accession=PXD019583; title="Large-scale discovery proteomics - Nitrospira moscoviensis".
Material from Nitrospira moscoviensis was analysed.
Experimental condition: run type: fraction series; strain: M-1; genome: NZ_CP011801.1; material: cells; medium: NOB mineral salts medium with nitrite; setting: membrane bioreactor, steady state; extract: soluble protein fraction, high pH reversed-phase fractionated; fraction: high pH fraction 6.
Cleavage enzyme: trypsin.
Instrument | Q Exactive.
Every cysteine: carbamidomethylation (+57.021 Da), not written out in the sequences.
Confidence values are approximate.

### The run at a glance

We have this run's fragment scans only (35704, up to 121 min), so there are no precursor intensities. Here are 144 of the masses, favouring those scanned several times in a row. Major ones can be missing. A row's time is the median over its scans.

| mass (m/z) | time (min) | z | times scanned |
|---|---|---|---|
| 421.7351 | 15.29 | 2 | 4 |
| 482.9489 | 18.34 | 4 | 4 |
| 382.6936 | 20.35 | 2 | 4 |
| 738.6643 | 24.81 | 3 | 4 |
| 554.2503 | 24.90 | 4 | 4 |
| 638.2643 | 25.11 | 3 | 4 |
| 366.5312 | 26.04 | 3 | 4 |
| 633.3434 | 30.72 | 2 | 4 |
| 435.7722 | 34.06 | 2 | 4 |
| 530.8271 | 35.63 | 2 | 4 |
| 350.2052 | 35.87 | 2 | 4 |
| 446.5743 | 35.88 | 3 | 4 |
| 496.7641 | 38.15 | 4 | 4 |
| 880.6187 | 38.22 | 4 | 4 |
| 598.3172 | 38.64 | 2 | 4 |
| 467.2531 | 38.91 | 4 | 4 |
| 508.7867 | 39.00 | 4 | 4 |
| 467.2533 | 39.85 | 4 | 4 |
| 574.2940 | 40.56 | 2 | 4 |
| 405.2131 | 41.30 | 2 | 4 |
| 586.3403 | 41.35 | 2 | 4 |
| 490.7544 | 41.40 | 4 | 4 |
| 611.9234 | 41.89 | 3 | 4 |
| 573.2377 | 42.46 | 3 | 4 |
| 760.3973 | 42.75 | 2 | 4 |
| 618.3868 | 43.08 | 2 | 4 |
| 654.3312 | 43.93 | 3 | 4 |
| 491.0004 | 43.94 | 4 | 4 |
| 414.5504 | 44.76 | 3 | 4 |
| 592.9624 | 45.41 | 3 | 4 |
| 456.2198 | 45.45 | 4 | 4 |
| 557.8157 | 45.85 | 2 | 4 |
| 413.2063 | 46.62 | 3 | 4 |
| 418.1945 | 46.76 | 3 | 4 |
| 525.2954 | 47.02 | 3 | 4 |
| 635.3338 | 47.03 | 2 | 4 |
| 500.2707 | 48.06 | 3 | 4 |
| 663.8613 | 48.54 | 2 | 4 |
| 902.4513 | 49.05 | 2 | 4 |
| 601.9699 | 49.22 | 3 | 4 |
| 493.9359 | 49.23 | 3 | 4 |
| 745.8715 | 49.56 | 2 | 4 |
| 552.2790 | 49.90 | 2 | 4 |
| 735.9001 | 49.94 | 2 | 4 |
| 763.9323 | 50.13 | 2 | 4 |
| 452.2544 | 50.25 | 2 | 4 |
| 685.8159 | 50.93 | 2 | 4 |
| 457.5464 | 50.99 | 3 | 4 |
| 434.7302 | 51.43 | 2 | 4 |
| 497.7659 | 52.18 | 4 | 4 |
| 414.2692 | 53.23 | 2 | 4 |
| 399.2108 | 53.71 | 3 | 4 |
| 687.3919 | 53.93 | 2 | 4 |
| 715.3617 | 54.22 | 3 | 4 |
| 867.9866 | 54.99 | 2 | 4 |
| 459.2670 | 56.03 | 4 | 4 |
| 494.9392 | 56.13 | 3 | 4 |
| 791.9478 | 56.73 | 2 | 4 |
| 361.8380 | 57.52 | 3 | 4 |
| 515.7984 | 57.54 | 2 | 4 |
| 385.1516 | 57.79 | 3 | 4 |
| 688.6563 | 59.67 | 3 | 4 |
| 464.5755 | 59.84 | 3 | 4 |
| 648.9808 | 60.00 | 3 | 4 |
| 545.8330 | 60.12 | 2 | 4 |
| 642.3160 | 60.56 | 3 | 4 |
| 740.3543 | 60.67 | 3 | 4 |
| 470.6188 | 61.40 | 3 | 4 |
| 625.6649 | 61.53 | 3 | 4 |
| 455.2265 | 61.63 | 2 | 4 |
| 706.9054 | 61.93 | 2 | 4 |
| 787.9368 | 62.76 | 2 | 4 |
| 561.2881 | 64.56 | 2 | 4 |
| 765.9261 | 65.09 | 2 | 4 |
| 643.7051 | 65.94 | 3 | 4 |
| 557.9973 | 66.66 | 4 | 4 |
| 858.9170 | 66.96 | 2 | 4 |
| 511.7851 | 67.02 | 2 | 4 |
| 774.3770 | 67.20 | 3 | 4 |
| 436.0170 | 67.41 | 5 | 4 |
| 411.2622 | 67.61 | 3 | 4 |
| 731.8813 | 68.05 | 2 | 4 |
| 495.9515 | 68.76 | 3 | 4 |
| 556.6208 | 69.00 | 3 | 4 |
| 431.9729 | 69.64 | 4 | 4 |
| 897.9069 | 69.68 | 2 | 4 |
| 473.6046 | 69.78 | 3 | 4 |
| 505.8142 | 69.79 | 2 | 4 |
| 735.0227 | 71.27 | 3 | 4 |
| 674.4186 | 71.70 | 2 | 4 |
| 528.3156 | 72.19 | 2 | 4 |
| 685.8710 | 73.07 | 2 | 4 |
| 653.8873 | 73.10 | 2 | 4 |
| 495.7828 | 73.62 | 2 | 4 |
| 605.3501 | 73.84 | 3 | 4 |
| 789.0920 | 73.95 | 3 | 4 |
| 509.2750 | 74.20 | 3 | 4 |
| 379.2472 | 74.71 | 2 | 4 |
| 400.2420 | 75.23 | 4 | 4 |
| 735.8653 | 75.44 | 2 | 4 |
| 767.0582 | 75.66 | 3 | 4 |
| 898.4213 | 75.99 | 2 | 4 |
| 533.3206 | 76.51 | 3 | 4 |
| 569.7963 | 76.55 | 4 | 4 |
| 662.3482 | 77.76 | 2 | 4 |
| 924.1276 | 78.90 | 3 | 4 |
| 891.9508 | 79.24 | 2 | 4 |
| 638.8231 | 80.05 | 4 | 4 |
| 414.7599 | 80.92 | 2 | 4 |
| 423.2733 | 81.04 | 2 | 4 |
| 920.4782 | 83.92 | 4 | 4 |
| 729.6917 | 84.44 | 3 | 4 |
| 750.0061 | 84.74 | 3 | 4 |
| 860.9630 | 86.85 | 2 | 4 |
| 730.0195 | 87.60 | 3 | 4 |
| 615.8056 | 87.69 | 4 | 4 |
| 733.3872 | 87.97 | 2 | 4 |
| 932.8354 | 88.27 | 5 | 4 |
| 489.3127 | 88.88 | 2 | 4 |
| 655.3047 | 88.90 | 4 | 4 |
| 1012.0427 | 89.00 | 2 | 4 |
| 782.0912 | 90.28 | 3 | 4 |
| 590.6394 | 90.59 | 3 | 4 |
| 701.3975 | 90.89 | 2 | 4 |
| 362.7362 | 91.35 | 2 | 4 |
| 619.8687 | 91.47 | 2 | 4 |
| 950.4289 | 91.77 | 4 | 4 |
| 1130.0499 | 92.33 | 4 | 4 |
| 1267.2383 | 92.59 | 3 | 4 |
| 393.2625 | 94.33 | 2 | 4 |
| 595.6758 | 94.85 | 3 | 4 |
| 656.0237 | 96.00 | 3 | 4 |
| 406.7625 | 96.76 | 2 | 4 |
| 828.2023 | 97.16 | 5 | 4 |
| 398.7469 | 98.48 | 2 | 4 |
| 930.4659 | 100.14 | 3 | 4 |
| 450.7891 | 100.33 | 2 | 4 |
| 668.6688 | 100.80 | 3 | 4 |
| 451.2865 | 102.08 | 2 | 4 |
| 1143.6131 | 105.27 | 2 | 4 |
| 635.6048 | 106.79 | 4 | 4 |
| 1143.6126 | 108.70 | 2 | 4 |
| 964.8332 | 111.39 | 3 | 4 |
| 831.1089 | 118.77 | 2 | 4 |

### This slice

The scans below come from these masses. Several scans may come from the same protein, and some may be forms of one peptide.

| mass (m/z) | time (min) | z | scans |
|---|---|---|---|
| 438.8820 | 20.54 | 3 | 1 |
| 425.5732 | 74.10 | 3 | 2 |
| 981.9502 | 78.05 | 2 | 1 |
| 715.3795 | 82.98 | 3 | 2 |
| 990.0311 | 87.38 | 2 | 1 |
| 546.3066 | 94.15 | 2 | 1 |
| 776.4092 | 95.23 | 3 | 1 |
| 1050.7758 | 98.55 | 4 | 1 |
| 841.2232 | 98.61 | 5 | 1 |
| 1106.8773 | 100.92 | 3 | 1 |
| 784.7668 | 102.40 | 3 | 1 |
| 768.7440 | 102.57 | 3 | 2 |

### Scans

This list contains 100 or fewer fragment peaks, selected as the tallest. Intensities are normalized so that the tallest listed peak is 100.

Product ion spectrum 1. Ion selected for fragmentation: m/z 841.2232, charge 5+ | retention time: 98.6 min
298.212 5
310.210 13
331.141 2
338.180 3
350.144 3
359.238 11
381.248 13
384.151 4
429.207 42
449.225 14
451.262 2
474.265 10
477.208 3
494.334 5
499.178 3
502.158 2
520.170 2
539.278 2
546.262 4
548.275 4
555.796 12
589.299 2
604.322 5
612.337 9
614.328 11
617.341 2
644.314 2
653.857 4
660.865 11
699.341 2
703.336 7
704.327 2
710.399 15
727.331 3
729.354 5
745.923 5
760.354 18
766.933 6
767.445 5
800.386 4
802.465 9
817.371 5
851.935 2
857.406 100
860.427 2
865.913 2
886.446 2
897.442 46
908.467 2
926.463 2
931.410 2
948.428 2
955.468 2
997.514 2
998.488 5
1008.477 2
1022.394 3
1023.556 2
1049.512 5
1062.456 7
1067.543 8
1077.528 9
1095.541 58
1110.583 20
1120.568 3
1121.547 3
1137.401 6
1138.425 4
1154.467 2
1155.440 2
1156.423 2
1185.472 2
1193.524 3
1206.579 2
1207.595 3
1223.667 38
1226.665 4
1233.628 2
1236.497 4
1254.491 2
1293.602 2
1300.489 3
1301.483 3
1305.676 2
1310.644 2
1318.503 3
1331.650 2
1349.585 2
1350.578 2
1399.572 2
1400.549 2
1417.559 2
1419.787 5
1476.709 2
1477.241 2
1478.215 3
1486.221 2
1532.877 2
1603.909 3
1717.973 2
What each peak is:
  359.238 y3 +AIR
  474.265 y4 +D
  589.299 y5 +D
  703.336 y6 +N
  760.354 y7 +G
  857.406 y8 +P
  429.207 y8++
  1067.543 y10 +PI
  1331.650 y12 +TY
  897.442 y16++
  612.337 b6
  1110.583 b10
  555.796 b10++
  1223.667 b11 +I
  660.865 b12++ +P
  1419.787 b13 +V
  710.399 b13++
  1532.877 b14 +I
  766.933 b14++
  1603.909 b15 +A
  802.465 b15++
  1077.528 b29+++
  1477.241 b27-NH3++
  298.212 IAI internal
  310.210 IPV internal
  350.144 PDH internal
  381.248 PVIA internal
  384.151 PGND internal
  494.334 PVIAI internal
  499.178 PGNDD internal
Proposed peptide: IAVQEANRLDIPVIAIVDSNCDPDHITYPIPGNDDAIR with an M+2 precursor, about even, 60%; else IAVQEANRLDIPVIAIVDSN(+0.98)CDPDHITYPIPGNDDAIR with an M+1 precursor, less likely, 30%
Source protein: Small ribosomal subunit protein uS2 (rpsB, A0A0K2GB56)

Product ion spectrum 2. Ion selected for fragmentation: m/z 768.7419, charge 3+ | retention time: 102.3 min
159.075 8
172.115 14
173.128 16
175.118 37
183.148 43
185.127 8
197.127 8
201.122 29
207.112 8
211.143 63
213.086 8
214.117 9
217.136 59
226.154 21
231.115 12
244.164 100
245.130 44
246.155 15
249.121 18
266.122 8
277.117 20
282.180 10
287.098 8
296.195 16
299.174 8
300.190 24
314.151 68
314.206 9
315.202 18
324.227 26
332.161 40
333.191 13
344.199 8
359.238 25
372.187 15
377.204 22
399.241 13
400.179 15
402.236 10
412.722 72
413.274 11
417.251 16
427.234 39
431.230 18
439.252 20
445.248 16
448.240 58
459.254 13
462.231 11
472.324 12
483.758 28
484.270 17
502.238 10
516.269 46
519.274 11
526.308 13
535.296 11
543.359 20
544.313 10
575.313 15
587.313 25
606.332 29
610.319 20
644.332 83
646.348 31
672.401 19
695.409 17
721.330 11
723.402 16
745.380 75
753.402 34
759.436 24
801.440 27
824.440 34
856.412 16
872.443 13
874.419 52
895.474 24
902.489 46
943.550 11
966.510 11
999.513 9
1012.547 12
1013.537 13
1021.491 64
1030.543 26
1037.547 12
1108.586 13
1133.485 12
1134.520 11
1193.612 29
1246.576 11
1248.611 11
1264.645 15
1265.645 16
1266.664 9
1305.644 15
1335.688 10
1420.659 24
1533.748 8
What each peak is:
  175.118 y1 +R
  246.155 y2 +A
  359.238 y3 +L
  472.324 y4 +I
  543.359 y5 +A
  672.401 y6 +E
  801.440 y7 +E
  902.489 y8 +T
  1030.543 y9 +Q
  1193.612 y10 +Y
  1264.645 y11 +A
  1335.688 y12 +A
  266.122 b2 +HQ
  535.296 b5 +GIV
  606.332 b6 +A
  753.402 b7 +F
  377.204 b7++
  824.440 b8 +A
  412.722 b8++
  895.474 b9 +A
  448.240 b9++
  966.510 b10 +A
  483.758 b10++
  1037.547 b11 +A
  519.274 b11++
  1108.586 b12 +A
  214.117 AAA internal
  1265.645 y11 13C
Proposed peptide: HQGIVAFAAAAAYQTEEAILAR with an M+3 precursor, highly likely, 90%
Source protein: Putative TrmH family tRNA/rRNA methyltransferase YacO (yacO, A0A0K2GJM8)

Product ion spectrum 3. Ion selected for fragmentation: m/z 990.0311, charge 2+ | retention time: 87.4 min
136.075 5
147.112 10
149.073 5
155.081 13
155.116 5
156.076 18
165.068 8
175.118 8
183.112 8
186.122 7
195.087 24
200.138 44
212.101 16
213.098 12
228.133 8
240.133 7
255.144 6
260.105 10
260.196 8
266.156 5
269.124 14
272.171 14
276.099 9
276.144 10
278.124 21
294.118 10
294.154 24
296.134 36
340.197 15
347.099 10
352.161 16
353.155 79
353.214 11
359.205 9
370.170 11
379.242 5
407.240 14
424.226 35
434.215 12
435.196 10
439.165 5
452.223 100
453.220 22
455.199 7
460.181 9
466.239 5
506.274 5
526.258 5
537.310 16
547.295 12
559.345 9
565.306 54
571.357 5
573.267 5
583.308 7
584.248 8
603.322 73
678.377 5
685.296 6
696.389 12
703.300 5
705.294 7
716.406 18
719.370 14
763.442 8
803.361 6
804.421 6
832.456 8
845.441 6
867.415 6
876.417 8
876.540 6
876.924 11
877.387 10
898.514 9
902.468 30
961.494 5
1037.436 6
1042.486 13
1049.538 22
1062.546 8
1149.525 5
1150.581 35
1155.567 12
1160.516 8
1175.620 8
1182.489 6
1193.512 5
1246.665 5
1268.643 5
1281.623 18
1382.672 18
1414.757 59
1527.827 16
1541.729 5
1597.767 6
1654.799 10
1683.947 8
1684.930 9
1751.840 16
What each peak is:
  147.112 y1 +K
  260.196 y2 +I
  559.345 y5 +GEI
  719.370 y6 +C
  832.456 y7 +L
  961.494 y8 +E
  1062.546 y9 +T
  1175.620 y10 +L
  1246.665 y11 +A
  1414.757 y13 +PA
  1527.827 y14 +L
  296.134 b3 +SAH
  353.155 b4 +G
  452.223 b5 +V
  565.306 b6 +L
  278.124 b3-H2O
  434.215 b5-H2O
  547.295 b6-H2O
  424.226 a5
  537.310 a6
  240.133 PAA internal
  294.154 HGV internal
  347.099 CGE internal
  353.214 LPAA internal
  407.240 HGVL internal
  460.181 ELCG internal
  583.308 PAALTE internal
Proposed peptide: SAHGVLPAALTELCGEIIK, almost certain, 99%
Source protein: HTH luxR-type domain-containing protein (NITMOv2_3419, A0A0K2GFT1)
Another precursor seems to contribute: NLPGGGTTMTFGEIPFSPR, charge 2, m/z 989.98; its peaks: y1 175.118, b2 228.133, y2 272.171, y3 359.205, y5 603.322, y6 716.406, y8 902.468, y9 1049.538, y10 1150.581, y11 1281.623, y12 1382.672, y15 1597.767, y17 1751.840

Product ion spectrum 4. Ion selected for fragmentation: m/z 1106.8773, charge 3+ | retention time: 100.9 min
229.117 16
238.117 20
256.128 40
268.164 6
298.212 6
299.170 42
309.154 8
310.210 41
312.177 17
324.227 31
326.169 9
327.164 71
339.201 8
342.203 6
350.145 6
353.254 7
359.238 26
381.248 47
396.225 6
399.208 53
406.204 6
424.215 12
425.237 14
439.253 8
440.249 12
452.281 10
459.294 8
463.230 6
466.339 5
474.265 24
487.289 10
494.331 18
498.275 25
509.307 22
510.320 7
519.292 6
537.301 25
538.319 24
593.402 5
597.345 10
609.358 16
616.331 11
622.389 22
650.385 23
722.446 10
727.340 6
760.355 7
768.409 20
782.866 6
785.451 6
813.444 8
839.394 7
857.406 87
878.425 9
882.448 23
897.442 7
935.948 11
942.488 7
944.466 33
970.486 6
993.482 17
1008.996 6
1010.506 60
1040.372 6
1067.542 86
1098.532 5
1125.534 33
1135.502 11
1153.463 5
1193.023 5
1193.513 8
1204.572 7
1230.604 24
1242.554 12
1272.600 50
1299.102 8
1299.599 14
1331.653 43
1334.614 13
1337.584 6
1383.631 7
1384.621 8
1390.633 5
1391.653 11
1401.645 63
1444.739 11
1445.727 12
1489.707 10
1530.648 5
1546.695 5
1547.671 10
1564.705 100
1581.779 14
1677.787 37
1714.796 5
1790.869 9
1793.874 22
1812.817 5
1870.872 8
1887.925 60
What each peak is:
  359.238 y3 +AIR
  474.265 y4 +D
  760.355 y7 +GND
  857.406 y8 +P
  970.486 y9 +I
  1067.542 y10 +P
  1230.604 y11 +Y
  1331.653 y12 +T
  1444.739 y13 +I
  1581.779 y14 +H
  1793.874 y16 +PD
  897.442 y16++
  1135.502 y20++
  1193.023 y21++ +D
  1242.554 y22++ +V
  1299.102 y23++ +I
  1334.614 y24++ +A
  229.117 b2 +LD
  342.203 b3 +I
  439.253 b4 +P
  538.319 b5 +V
  722.446 b7 +IA
  839.394 y8-H2O
  268.164 IPG internal
  298.212 IAI internal
  310.210 IPV internal
  326.169 DIP internal
  350.145 PDH internal
  381.248 PVIA internal
  425.237 DIPV internal
  463.230 PDHI internal
  494.331 PVIAI internal
  593.402 PVIAIV internal
  727.340 PDHITY internal
  1299.599 y23++ 13C
Proposed peptide: LDIPVIAIVDSNCDPDHITYPIPGNDDAIR, almost certain, 99%
Source protein: Small ribosomal subunit protein uS2 (rpsB, A0A0K2GB56)

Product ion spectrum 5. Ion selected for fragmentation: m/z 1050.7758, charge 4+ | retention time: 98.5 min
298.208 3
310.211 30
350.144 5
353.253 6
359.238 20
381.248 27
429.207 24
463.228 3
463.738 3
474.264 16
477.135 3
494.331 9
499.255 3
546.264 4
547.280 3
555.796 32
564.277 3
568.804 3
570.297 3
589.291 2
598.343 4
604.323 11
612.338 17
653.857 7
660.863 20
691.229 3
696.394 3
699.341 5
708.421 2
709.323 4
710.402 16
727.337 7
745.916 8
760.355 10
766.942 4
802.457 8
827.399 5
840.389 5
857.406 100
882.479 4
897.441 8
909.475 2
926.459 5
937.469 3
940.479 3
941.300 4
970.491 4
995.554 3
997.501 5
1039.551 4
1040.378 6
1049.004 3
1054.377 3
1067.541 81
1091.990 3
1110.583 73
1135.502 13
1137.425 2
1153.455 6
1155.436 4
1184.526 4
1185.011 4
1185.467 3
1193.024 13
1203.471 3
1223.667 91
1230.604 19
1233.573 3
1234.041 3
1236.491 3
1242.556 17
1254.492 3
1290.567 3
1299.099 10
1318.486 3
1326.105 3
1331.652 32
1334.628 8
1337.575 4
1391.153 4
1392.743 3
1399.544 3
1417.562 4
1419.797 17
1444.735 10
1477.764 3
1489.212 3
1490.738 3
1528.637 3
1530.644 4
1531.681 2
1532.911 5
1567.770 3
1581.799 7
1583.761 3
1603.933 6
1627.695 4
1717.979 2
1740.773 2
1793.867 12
Compared with scan 4, this peptide measures about 881.46 Da heavier. The peaks in common include that scan's y13, y14, y16, y16++, y20++, y21++, y22++ and y23++. Shifted by that mass: scan 4's b2 to 1110.583 (b10 here), b3 to 1223.667 (b11 here), b5 to 1419.797 (b13 here).
What each peak is:
  359.238 y3 +AIR
  474.264 y4 +D
  589.291 y5 +D
  760.355 y7 +GN
  857.406 y8 +P
  429.207 y8++
  970.491 y9 +I
  1067.541 y10 +P
  1230.604 y11 +Y
  1331.652 y12 +T
  1444.735 y13 +I
  1581.799 y14 +H
  1793.867 y16 +PD
  897.441 y16++
  1091.990 y19++ +NCD
  1135.502 y20++ +S
  1193.024 y21++ +D
  1242.556 y22++ +V
  1299.099 y23++ +I
  1391.153 y25++ +IA
  1489.212 y27++ +PV
  612.338 b6
  882.479 b8 +NR
  995.554 b9 +L
  1110.583 b10 +D
  555.796 b10++
  1223.667 b11 +I
  660.863 b12++ +P
  1419.797 b13 +V
  710.402 b13++
  766.942 b14++ +I
  802.457 b15++ +A
  840.389 y8-NH3
  1234.041 y22-NH3++
  1326.105 y24-NH3++
  547.280 b10-NH3++
  298.208 IAI internal
  310.211 IPV internal
  350.144 PDH internal
  381.248 PVIA internal
  463.228 PDHI internal
  477.135 DSNC internal
  494.331 PVIAI internal
  564.277 PDHIT internal
  727.337 PDHITY internal
Proposed peptide: IAVQEANRLDIPVIAIVDSNCDPDHITYPIPGNDDAIR, almost certain, 99%
Source protein: Small ribosomal subunit protein uS2 (rpsB, A0A0K2GB56)

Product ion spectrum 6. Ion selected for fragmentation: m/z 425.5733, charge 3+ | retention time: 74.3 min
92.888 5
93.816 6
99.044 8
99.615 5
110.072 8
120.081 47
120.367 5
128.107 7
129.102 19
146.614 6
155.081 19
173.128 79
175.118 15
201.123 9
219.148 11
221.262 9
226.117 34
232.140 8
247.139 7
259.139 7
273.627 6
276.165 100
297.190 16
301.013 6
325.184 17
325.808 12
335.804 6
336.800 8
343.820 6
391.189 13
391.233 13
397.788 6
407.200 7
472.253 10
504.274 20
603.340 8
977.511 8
What each peak is:
  175.118 y1 +R
  276.165 y2 +T
  391.189 y3 +D
  504.274 y4 +L
  603.340 y5 +V
  201.123 b2 +SL
  259.139 y2-NH3
  173.128 a2
  155.081 PG internal
  226.117 PGA internal
  325.184 PGAV internal
  472.253 PGAVF internal
  120.081 imm. F
Proposed peptide: SLPGAVFVLDTR, almost certain, 99%
Source protein: Small ribosomal subunit protein uS2 (rpsB, A0A0K2GB56)

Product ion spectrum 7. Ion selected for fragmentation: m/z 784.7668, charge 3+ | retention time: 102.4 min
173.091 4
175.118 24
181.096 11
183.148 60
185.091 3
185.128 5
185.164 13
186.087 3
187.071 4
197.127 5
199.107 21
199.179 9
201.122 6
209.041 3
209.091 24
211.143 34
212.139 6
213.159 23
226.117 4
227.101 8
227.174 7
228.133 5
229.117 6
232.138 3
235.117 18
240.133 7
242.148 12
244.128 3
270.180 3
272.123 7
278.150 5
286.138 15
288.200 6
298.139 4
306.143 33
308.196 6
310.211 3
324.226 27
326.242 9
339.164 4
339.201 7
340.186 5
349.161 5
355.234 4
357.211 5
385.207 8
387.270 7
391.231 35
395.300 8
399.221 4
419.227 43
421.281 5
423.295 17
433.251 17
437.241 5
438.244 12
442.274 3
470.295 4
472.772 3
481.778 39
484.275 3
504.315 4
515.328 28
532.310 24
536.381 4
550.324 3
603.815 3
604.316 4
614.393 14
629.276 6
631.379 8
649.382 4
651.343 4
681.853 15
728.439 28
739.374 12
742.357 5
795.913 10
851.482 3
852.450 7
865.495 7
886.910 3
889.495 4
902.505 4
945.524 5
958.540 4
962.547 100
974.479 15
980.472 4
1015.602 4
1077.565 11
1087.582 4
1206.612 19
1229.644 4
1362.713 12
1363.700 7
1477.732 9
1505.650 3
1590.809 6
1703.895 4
What each peak is:
  175.118 y1 +R
  288.200 y2 +L
  387.270 y3 +V
  515.328 y5 +GA
  614.393 y6 +V
  728.439 y7 +N
  865.495 y8 +H
  433.251 y8++
  962.547 y9 +P
  481.778 y9++
  1077.565 y10 +D
  1206.612 y11 +E
  603.815 y11++
  1362.713 y13 +GV
  681.853 y13++
  1477.732 y14 +D
  739.374 y14++
  1590.809 y15 +L
  795.913 y15++
  1703.895 y16 +I
  852.450 y16++
  958.540 y18++ +LV
  227.101 b2 +EP
  437.241 b4 +PL
  550.324 b5 +L
  649.382 b6 +V
  945.524 y9-NH3
  209.091 b2-H2O
  306.143 b3-H2O
  419.227 b4-H2O
  532.310 b5-H2O
  631.379 b6-H2O
  199.107 a2
  183.148 PL-CO internal
  185.164 LV-CO internal
  199.179 LL-CO internal
  201.122 LD-CO internal
  211.143 PL internal
  213.159 LV internal
  227.174 LL internal
  228.133 VGA internal
  229.117 LD internal
  235.117 PH internal
  272.123 DGV internal
  286.138 LDG internal
  308.196 PPL internal
  324.226 PLL internal
  326.242 LLV internal
  349.161 PHN internal
  385.207 LDGV internal
  399.221 ILDG internal
  421.281 PPLL internal
  423.295 PLLV internal
  536.381 PLLVI internal
  604.316 y11++ 13C
Proposed peptide: EPPLLVILDGVEDPHNVGAVLR, almost certain, 99%
Source protein: Putative TrmH family tRNA/rRNA methyltransferase YacO (yacO, A0A0K2GJM8)

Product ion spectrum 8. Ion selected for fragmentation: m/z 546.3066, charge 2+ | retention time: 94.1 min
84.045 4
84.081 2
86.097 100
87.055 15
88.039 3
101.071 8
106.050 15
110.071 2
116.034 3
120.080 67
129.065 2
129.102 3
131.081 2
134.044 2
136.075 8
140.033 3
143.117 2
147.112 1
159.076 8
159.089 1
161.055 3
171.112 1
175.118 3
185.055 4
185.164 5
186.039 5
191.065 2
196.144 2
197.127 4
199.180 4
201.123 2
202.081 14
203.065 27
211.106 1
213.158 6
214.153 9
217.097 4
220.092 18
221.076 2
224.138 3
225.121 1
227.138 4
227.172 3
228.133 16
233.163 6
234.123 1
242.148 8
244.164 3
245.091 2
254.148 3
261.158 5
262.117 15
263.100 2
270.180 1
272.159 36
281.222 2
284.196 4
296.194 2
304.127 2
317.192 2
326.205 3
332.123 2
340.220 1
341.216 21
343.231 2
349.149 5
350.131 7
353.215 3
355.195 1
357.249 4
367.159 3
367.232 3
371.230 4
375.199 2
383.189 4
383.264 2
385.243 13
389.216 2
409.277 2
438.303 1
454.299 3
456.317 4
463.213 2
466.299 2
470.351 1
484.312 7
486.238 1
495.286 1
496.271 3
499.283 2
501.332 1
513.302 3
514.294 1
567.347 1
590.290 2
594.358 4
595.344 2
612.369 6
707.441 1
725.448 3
What each peak is:
  106.050 y1 +S
  220.092 y2 +N
  367.159 y3 +F
  159.076 b2 +TG
  272.159 b3 +I
  385.243 b4 +L
  484.312 b5 +V
  612.369 b6 +Q
  725.448 b7 +I
  88.039 y1-H2O
  202.081 y2-H2O
  203.065 y2-NH3
  349.149 y3-H2O
  350.131 y3-NH3
  463.213 y4-NH3
  590.290 y5-H2O
  254.148 b3-H2O
  367.232 b4-H2O
  466.299 b5-H2O
  594.358 b6-H2O
  595.344 b6-NH3
  707.441 b7-H2O
  131.081 a2
  244.164 a3
  357.249 a4
  456.317 a5
  143.117 GI-CO internal
  171.112 GI internal
  185.164 LV-CO internal
  199.180 IL-CO internal
  213.158 LV internal
  214.153 QI-CO internal
  227.172 IL internal
  228.133 VQ internal
  233.163 IF-CO internal
  234.123 FN-CO internal
  242.148 QI internal
  261.158 IF internal
  262.117 FN internal
  284.196 GIL internal
  341.216 LVQ internal
  375.199 IFN internal
  383.264 GILV internal
  389.216 QIF internal
  454.299 ILVQ internal
  84.045 imm. Q-NH3
  86.097 imm. L/I
  87.055 imm. N
  101.071 imm. Q
  120.080 imm. F
Proposed peptide: TGILVQIFNS, almost certain, 99%
Source protein: HTH luxR-type domain-containing protein (NITMOv2_3419, A0A0K2GFT1)

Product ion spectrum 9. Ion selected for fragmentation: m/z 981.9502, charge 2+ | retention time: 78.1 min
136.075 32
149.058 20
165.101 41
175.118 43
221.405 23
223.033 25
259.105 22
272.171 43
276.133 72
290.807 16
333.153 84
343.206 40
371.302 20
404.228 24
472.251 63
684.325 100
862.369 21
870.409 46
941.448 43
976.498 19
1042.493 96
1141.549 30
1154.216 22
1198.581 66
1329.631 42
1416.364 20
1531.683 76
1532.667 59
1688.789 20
What each peak is:
  175.118 y1 +R
  272.171 y2 +P
  343.206 y3 +A
  472.251 y4 +E
  684.325 y6 +PD
  870.409 y7 +W
  941.448 y8 +A
  1042.493 y9 +T
  1141.549 y10 +V
  1198.581 y11 +G
  1329.631 y12 +M
  1531.683 y14 +SD
  276.133 b2 +FQ
  333.153 b3 +G
  259.105 b2-NH3
Proposed peptide: FQGVSDMGVTAWPDEAPR, almost certain, 99%
Source protein: Cell shape determination protein CcmA (NITMOv2_4096, A0A0K2GHP5)

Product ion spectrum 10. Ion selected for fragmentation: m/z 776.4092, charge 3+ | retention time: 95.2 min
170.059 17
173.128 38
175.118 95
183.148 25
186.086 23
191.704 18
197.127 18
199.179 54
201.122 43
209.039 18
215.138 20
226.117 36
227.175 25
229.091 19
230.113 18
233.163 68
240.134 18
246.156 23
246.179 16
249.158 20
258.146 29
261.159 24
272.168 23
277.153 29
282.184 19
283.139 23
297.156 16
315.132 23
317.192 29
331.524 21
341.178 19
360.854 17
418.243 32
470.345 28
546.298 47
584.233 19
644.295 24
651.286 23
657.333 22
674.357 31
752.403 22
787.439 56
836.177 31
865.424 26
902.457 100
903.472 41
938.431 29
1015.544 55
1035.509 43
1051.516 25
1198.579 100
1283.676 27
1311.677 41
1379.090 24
What each peak is:
  175.118 y1 +R
  246.156 y2 +A
  317.192 y3 +A
  418.243 y4 +T
  546.298 y5 +Q
  674.357 y6 +Q
  787.439 y7 +L
  902.457 y8 +D
  1015.544 y9 +I
  261.159 b2 +FL
  865.424 b7
  1035.509 b9 +GI
  1198.579 b10 +Y
  1311.677 b11 +I
  657.333 y6-NH3
  233.163 a2
  1283.676 a11
  199.179 II-CO internal
  227.175 II internal
  230.113 QT internal
  249.158 IY-CO internal
  277.153 IY internal
Proposed peptide: FLFGERN(+0.98)GIYIIDLQQTAAR with an M+1 precursor, highly likely, 90%
Source protein: Small ribosomal subunit protein uS2 (rpsB, A0A0K2GB56)

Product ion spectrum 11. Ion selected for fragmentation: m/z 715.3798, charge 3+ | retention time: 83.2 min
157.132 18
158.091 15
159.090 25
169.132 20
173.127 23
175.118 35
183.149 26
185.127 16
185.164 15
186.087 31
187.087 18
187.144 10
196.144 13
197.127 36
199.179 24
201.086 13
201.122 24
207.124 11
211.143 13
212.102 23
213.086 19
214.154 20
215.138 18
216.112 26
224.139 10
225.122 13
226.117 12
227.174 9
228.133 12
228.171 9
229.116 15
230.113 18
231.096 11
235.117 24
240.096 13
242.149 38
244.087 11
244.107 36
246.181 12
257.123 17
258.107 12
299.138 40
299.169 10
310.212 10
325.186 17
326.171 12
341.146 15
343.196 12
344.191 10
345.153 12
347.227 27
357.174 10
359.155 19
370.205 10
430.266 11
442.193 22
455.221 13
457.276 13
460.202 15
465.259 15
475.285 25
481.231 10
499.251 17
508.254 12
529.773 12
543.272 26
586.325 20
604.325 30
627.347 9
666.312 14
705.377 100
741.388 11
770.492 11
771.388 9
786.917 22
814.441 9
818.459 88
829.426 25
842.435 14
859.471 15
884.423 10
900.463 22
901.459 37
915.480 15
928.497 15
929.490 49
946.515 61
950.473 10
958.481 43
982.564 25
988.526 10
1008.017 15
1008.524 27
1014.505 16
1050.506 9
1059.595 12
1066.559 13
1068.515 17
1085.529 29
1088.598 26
What each peak is:
  246.181 y2 +VK
  347.227 y3 +T
  475.285 y4 +Q
  604.325 y5 +E
  705.377 y6 +T
  818.459 y7 +I
  946.515 y8 +Q
  1059.595 y9 +L
  244.107 b2 +GW
  345.153 b3 +T
  829.426 b7
  900.463 b8 +A
  1014.505 b9 +N
  1085.529 b10 +A
  543.272 b10++
  228.171 y2-H2O
  457.276 y4-H2O
  586.325 y5-H2O
  344.191 y6-H2O++
  928.497 y8-H2O
  929.490 y8-NH3
  465.259 y8-NH3++
  1068.515 b10-NH3
  216.112 a2
  257.123 ANA internal
  299.169 IAN internal
  325.186 QIT-H2O internal
  341.146 TEQ-H2O internal
  343.196 QIT internal
  359.155 TEQ internal
  370.205 IANA internal
  460.202 TEQT internal
  159.090 imm. W
Proposed peptide: GWTNKEIANALQITEQTVK, almost certain, 99%
Source protein: HTH luxR-type domain-containing protein (NITMOv2_3419, A0A0K2GFT1)

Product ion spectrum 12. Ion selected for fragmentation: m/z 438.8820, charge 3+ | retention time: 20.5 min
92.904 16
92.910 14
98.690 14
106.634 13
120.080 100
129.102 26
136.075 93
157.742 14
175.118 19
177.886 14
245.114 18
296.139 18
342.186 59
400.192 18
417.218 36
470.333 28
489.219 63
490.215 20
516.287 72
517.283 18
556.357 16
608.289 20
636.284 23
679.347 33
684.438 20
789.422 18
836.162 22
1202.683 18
What each peak is:
  175.118 y1 +R
  417.218 y3 +NQ
  516.287 y4 +V
  679.347 y5 +Y
  342.186 b3 +RAN
  489.219 b4 +M(+15.99)
  245.114 b4++
  636.284 b5 +F
  400.192 y3-NH3
  608.289 a5
  120.080 imm. F
  136.075 imm. Y
Proposed peptide: RANM(+15.99)FYVNQR, almost certain, 99%
Source protein: Small ribosomal subunit protein uS2 (rpsB, A0A0K2GB56)

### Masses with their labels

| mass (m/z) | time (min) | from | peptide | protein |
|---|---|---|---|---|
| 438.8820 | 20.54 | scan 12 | RANM(+15.99)FYVNQR | rpsB |
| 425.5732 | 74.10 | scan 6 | SLPGAVFVLDTR | rpsB |
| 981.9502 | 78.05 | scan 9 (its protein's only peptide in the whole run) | FQGVSDMGVTAWPDEAPR | Cell shape determination protein CcmA (A0A0K2GHP5) (rests on one peptide) |
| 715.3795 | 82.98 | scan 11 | GWTNKEIANALQITEQTVK | HTH luxR-type domain-containing protein (A0A0K2GFT1) |
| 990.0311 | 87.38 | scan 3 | SAHGVLPAALTELCGEIIK | HTH luxR-type domain-containing protein (A0A0K2GFT1) |
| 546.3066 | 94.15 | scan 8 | TGILVQIFNS | HTH luxR-type domain-containing protein (A0A0K2GFT1) |
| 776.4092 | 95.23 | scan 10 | FLFGERN(+0.98)GIYIIDLQQTAAR with an M+1 precursor | rpsB |
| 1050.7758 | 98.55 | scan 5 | IAVQEANRLDIPVIAIVDSNCDPDHITYPIPGNDDAIR | rpsB |
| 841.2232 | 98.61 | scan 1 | IAVQEANRLDIPVIAIVDSNCDPDHITYPIPGNDDAIR with an M+2 precursor (uncertain) | rpsB |
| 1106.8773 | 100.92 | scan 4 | LDIPVIAIVDSNCDPDHITYPIPGNDDAIR | rpsB |
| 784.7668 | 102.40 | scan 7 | EPPLLVILDGVEDPHNVGAVLR | yacO |
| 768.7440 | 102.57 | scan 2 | HQGIVAFAAAAAYQTEEAILAR with an M+3 precursor | yacO |

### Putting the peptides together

- Scans 1, 4, 5, 6, 10 and 12: 5 peptides of Small ribosomal subunit protein uS2 (rpsB, A0A0K2GB56). These scans cover residues 30-49, 86-95, 156-167 and 171-208 of its 257 residues.
- Scans 2 and 7: 2 peptides of Putative TrmH family tRNA/rRNA methyltransferase YacO (yacO, A0A0K2GJM8). These scans cover residues 73-94 and 100-121 of its 256 residues.
- Scans 3, 8 and 11: 3 peptides of HTH luxR-type domain-containing protein (NITMOv2_3419, A0A0K2GFT1). These scans cover residues 58-76, 159-177 and 193-202 of its 202 residues.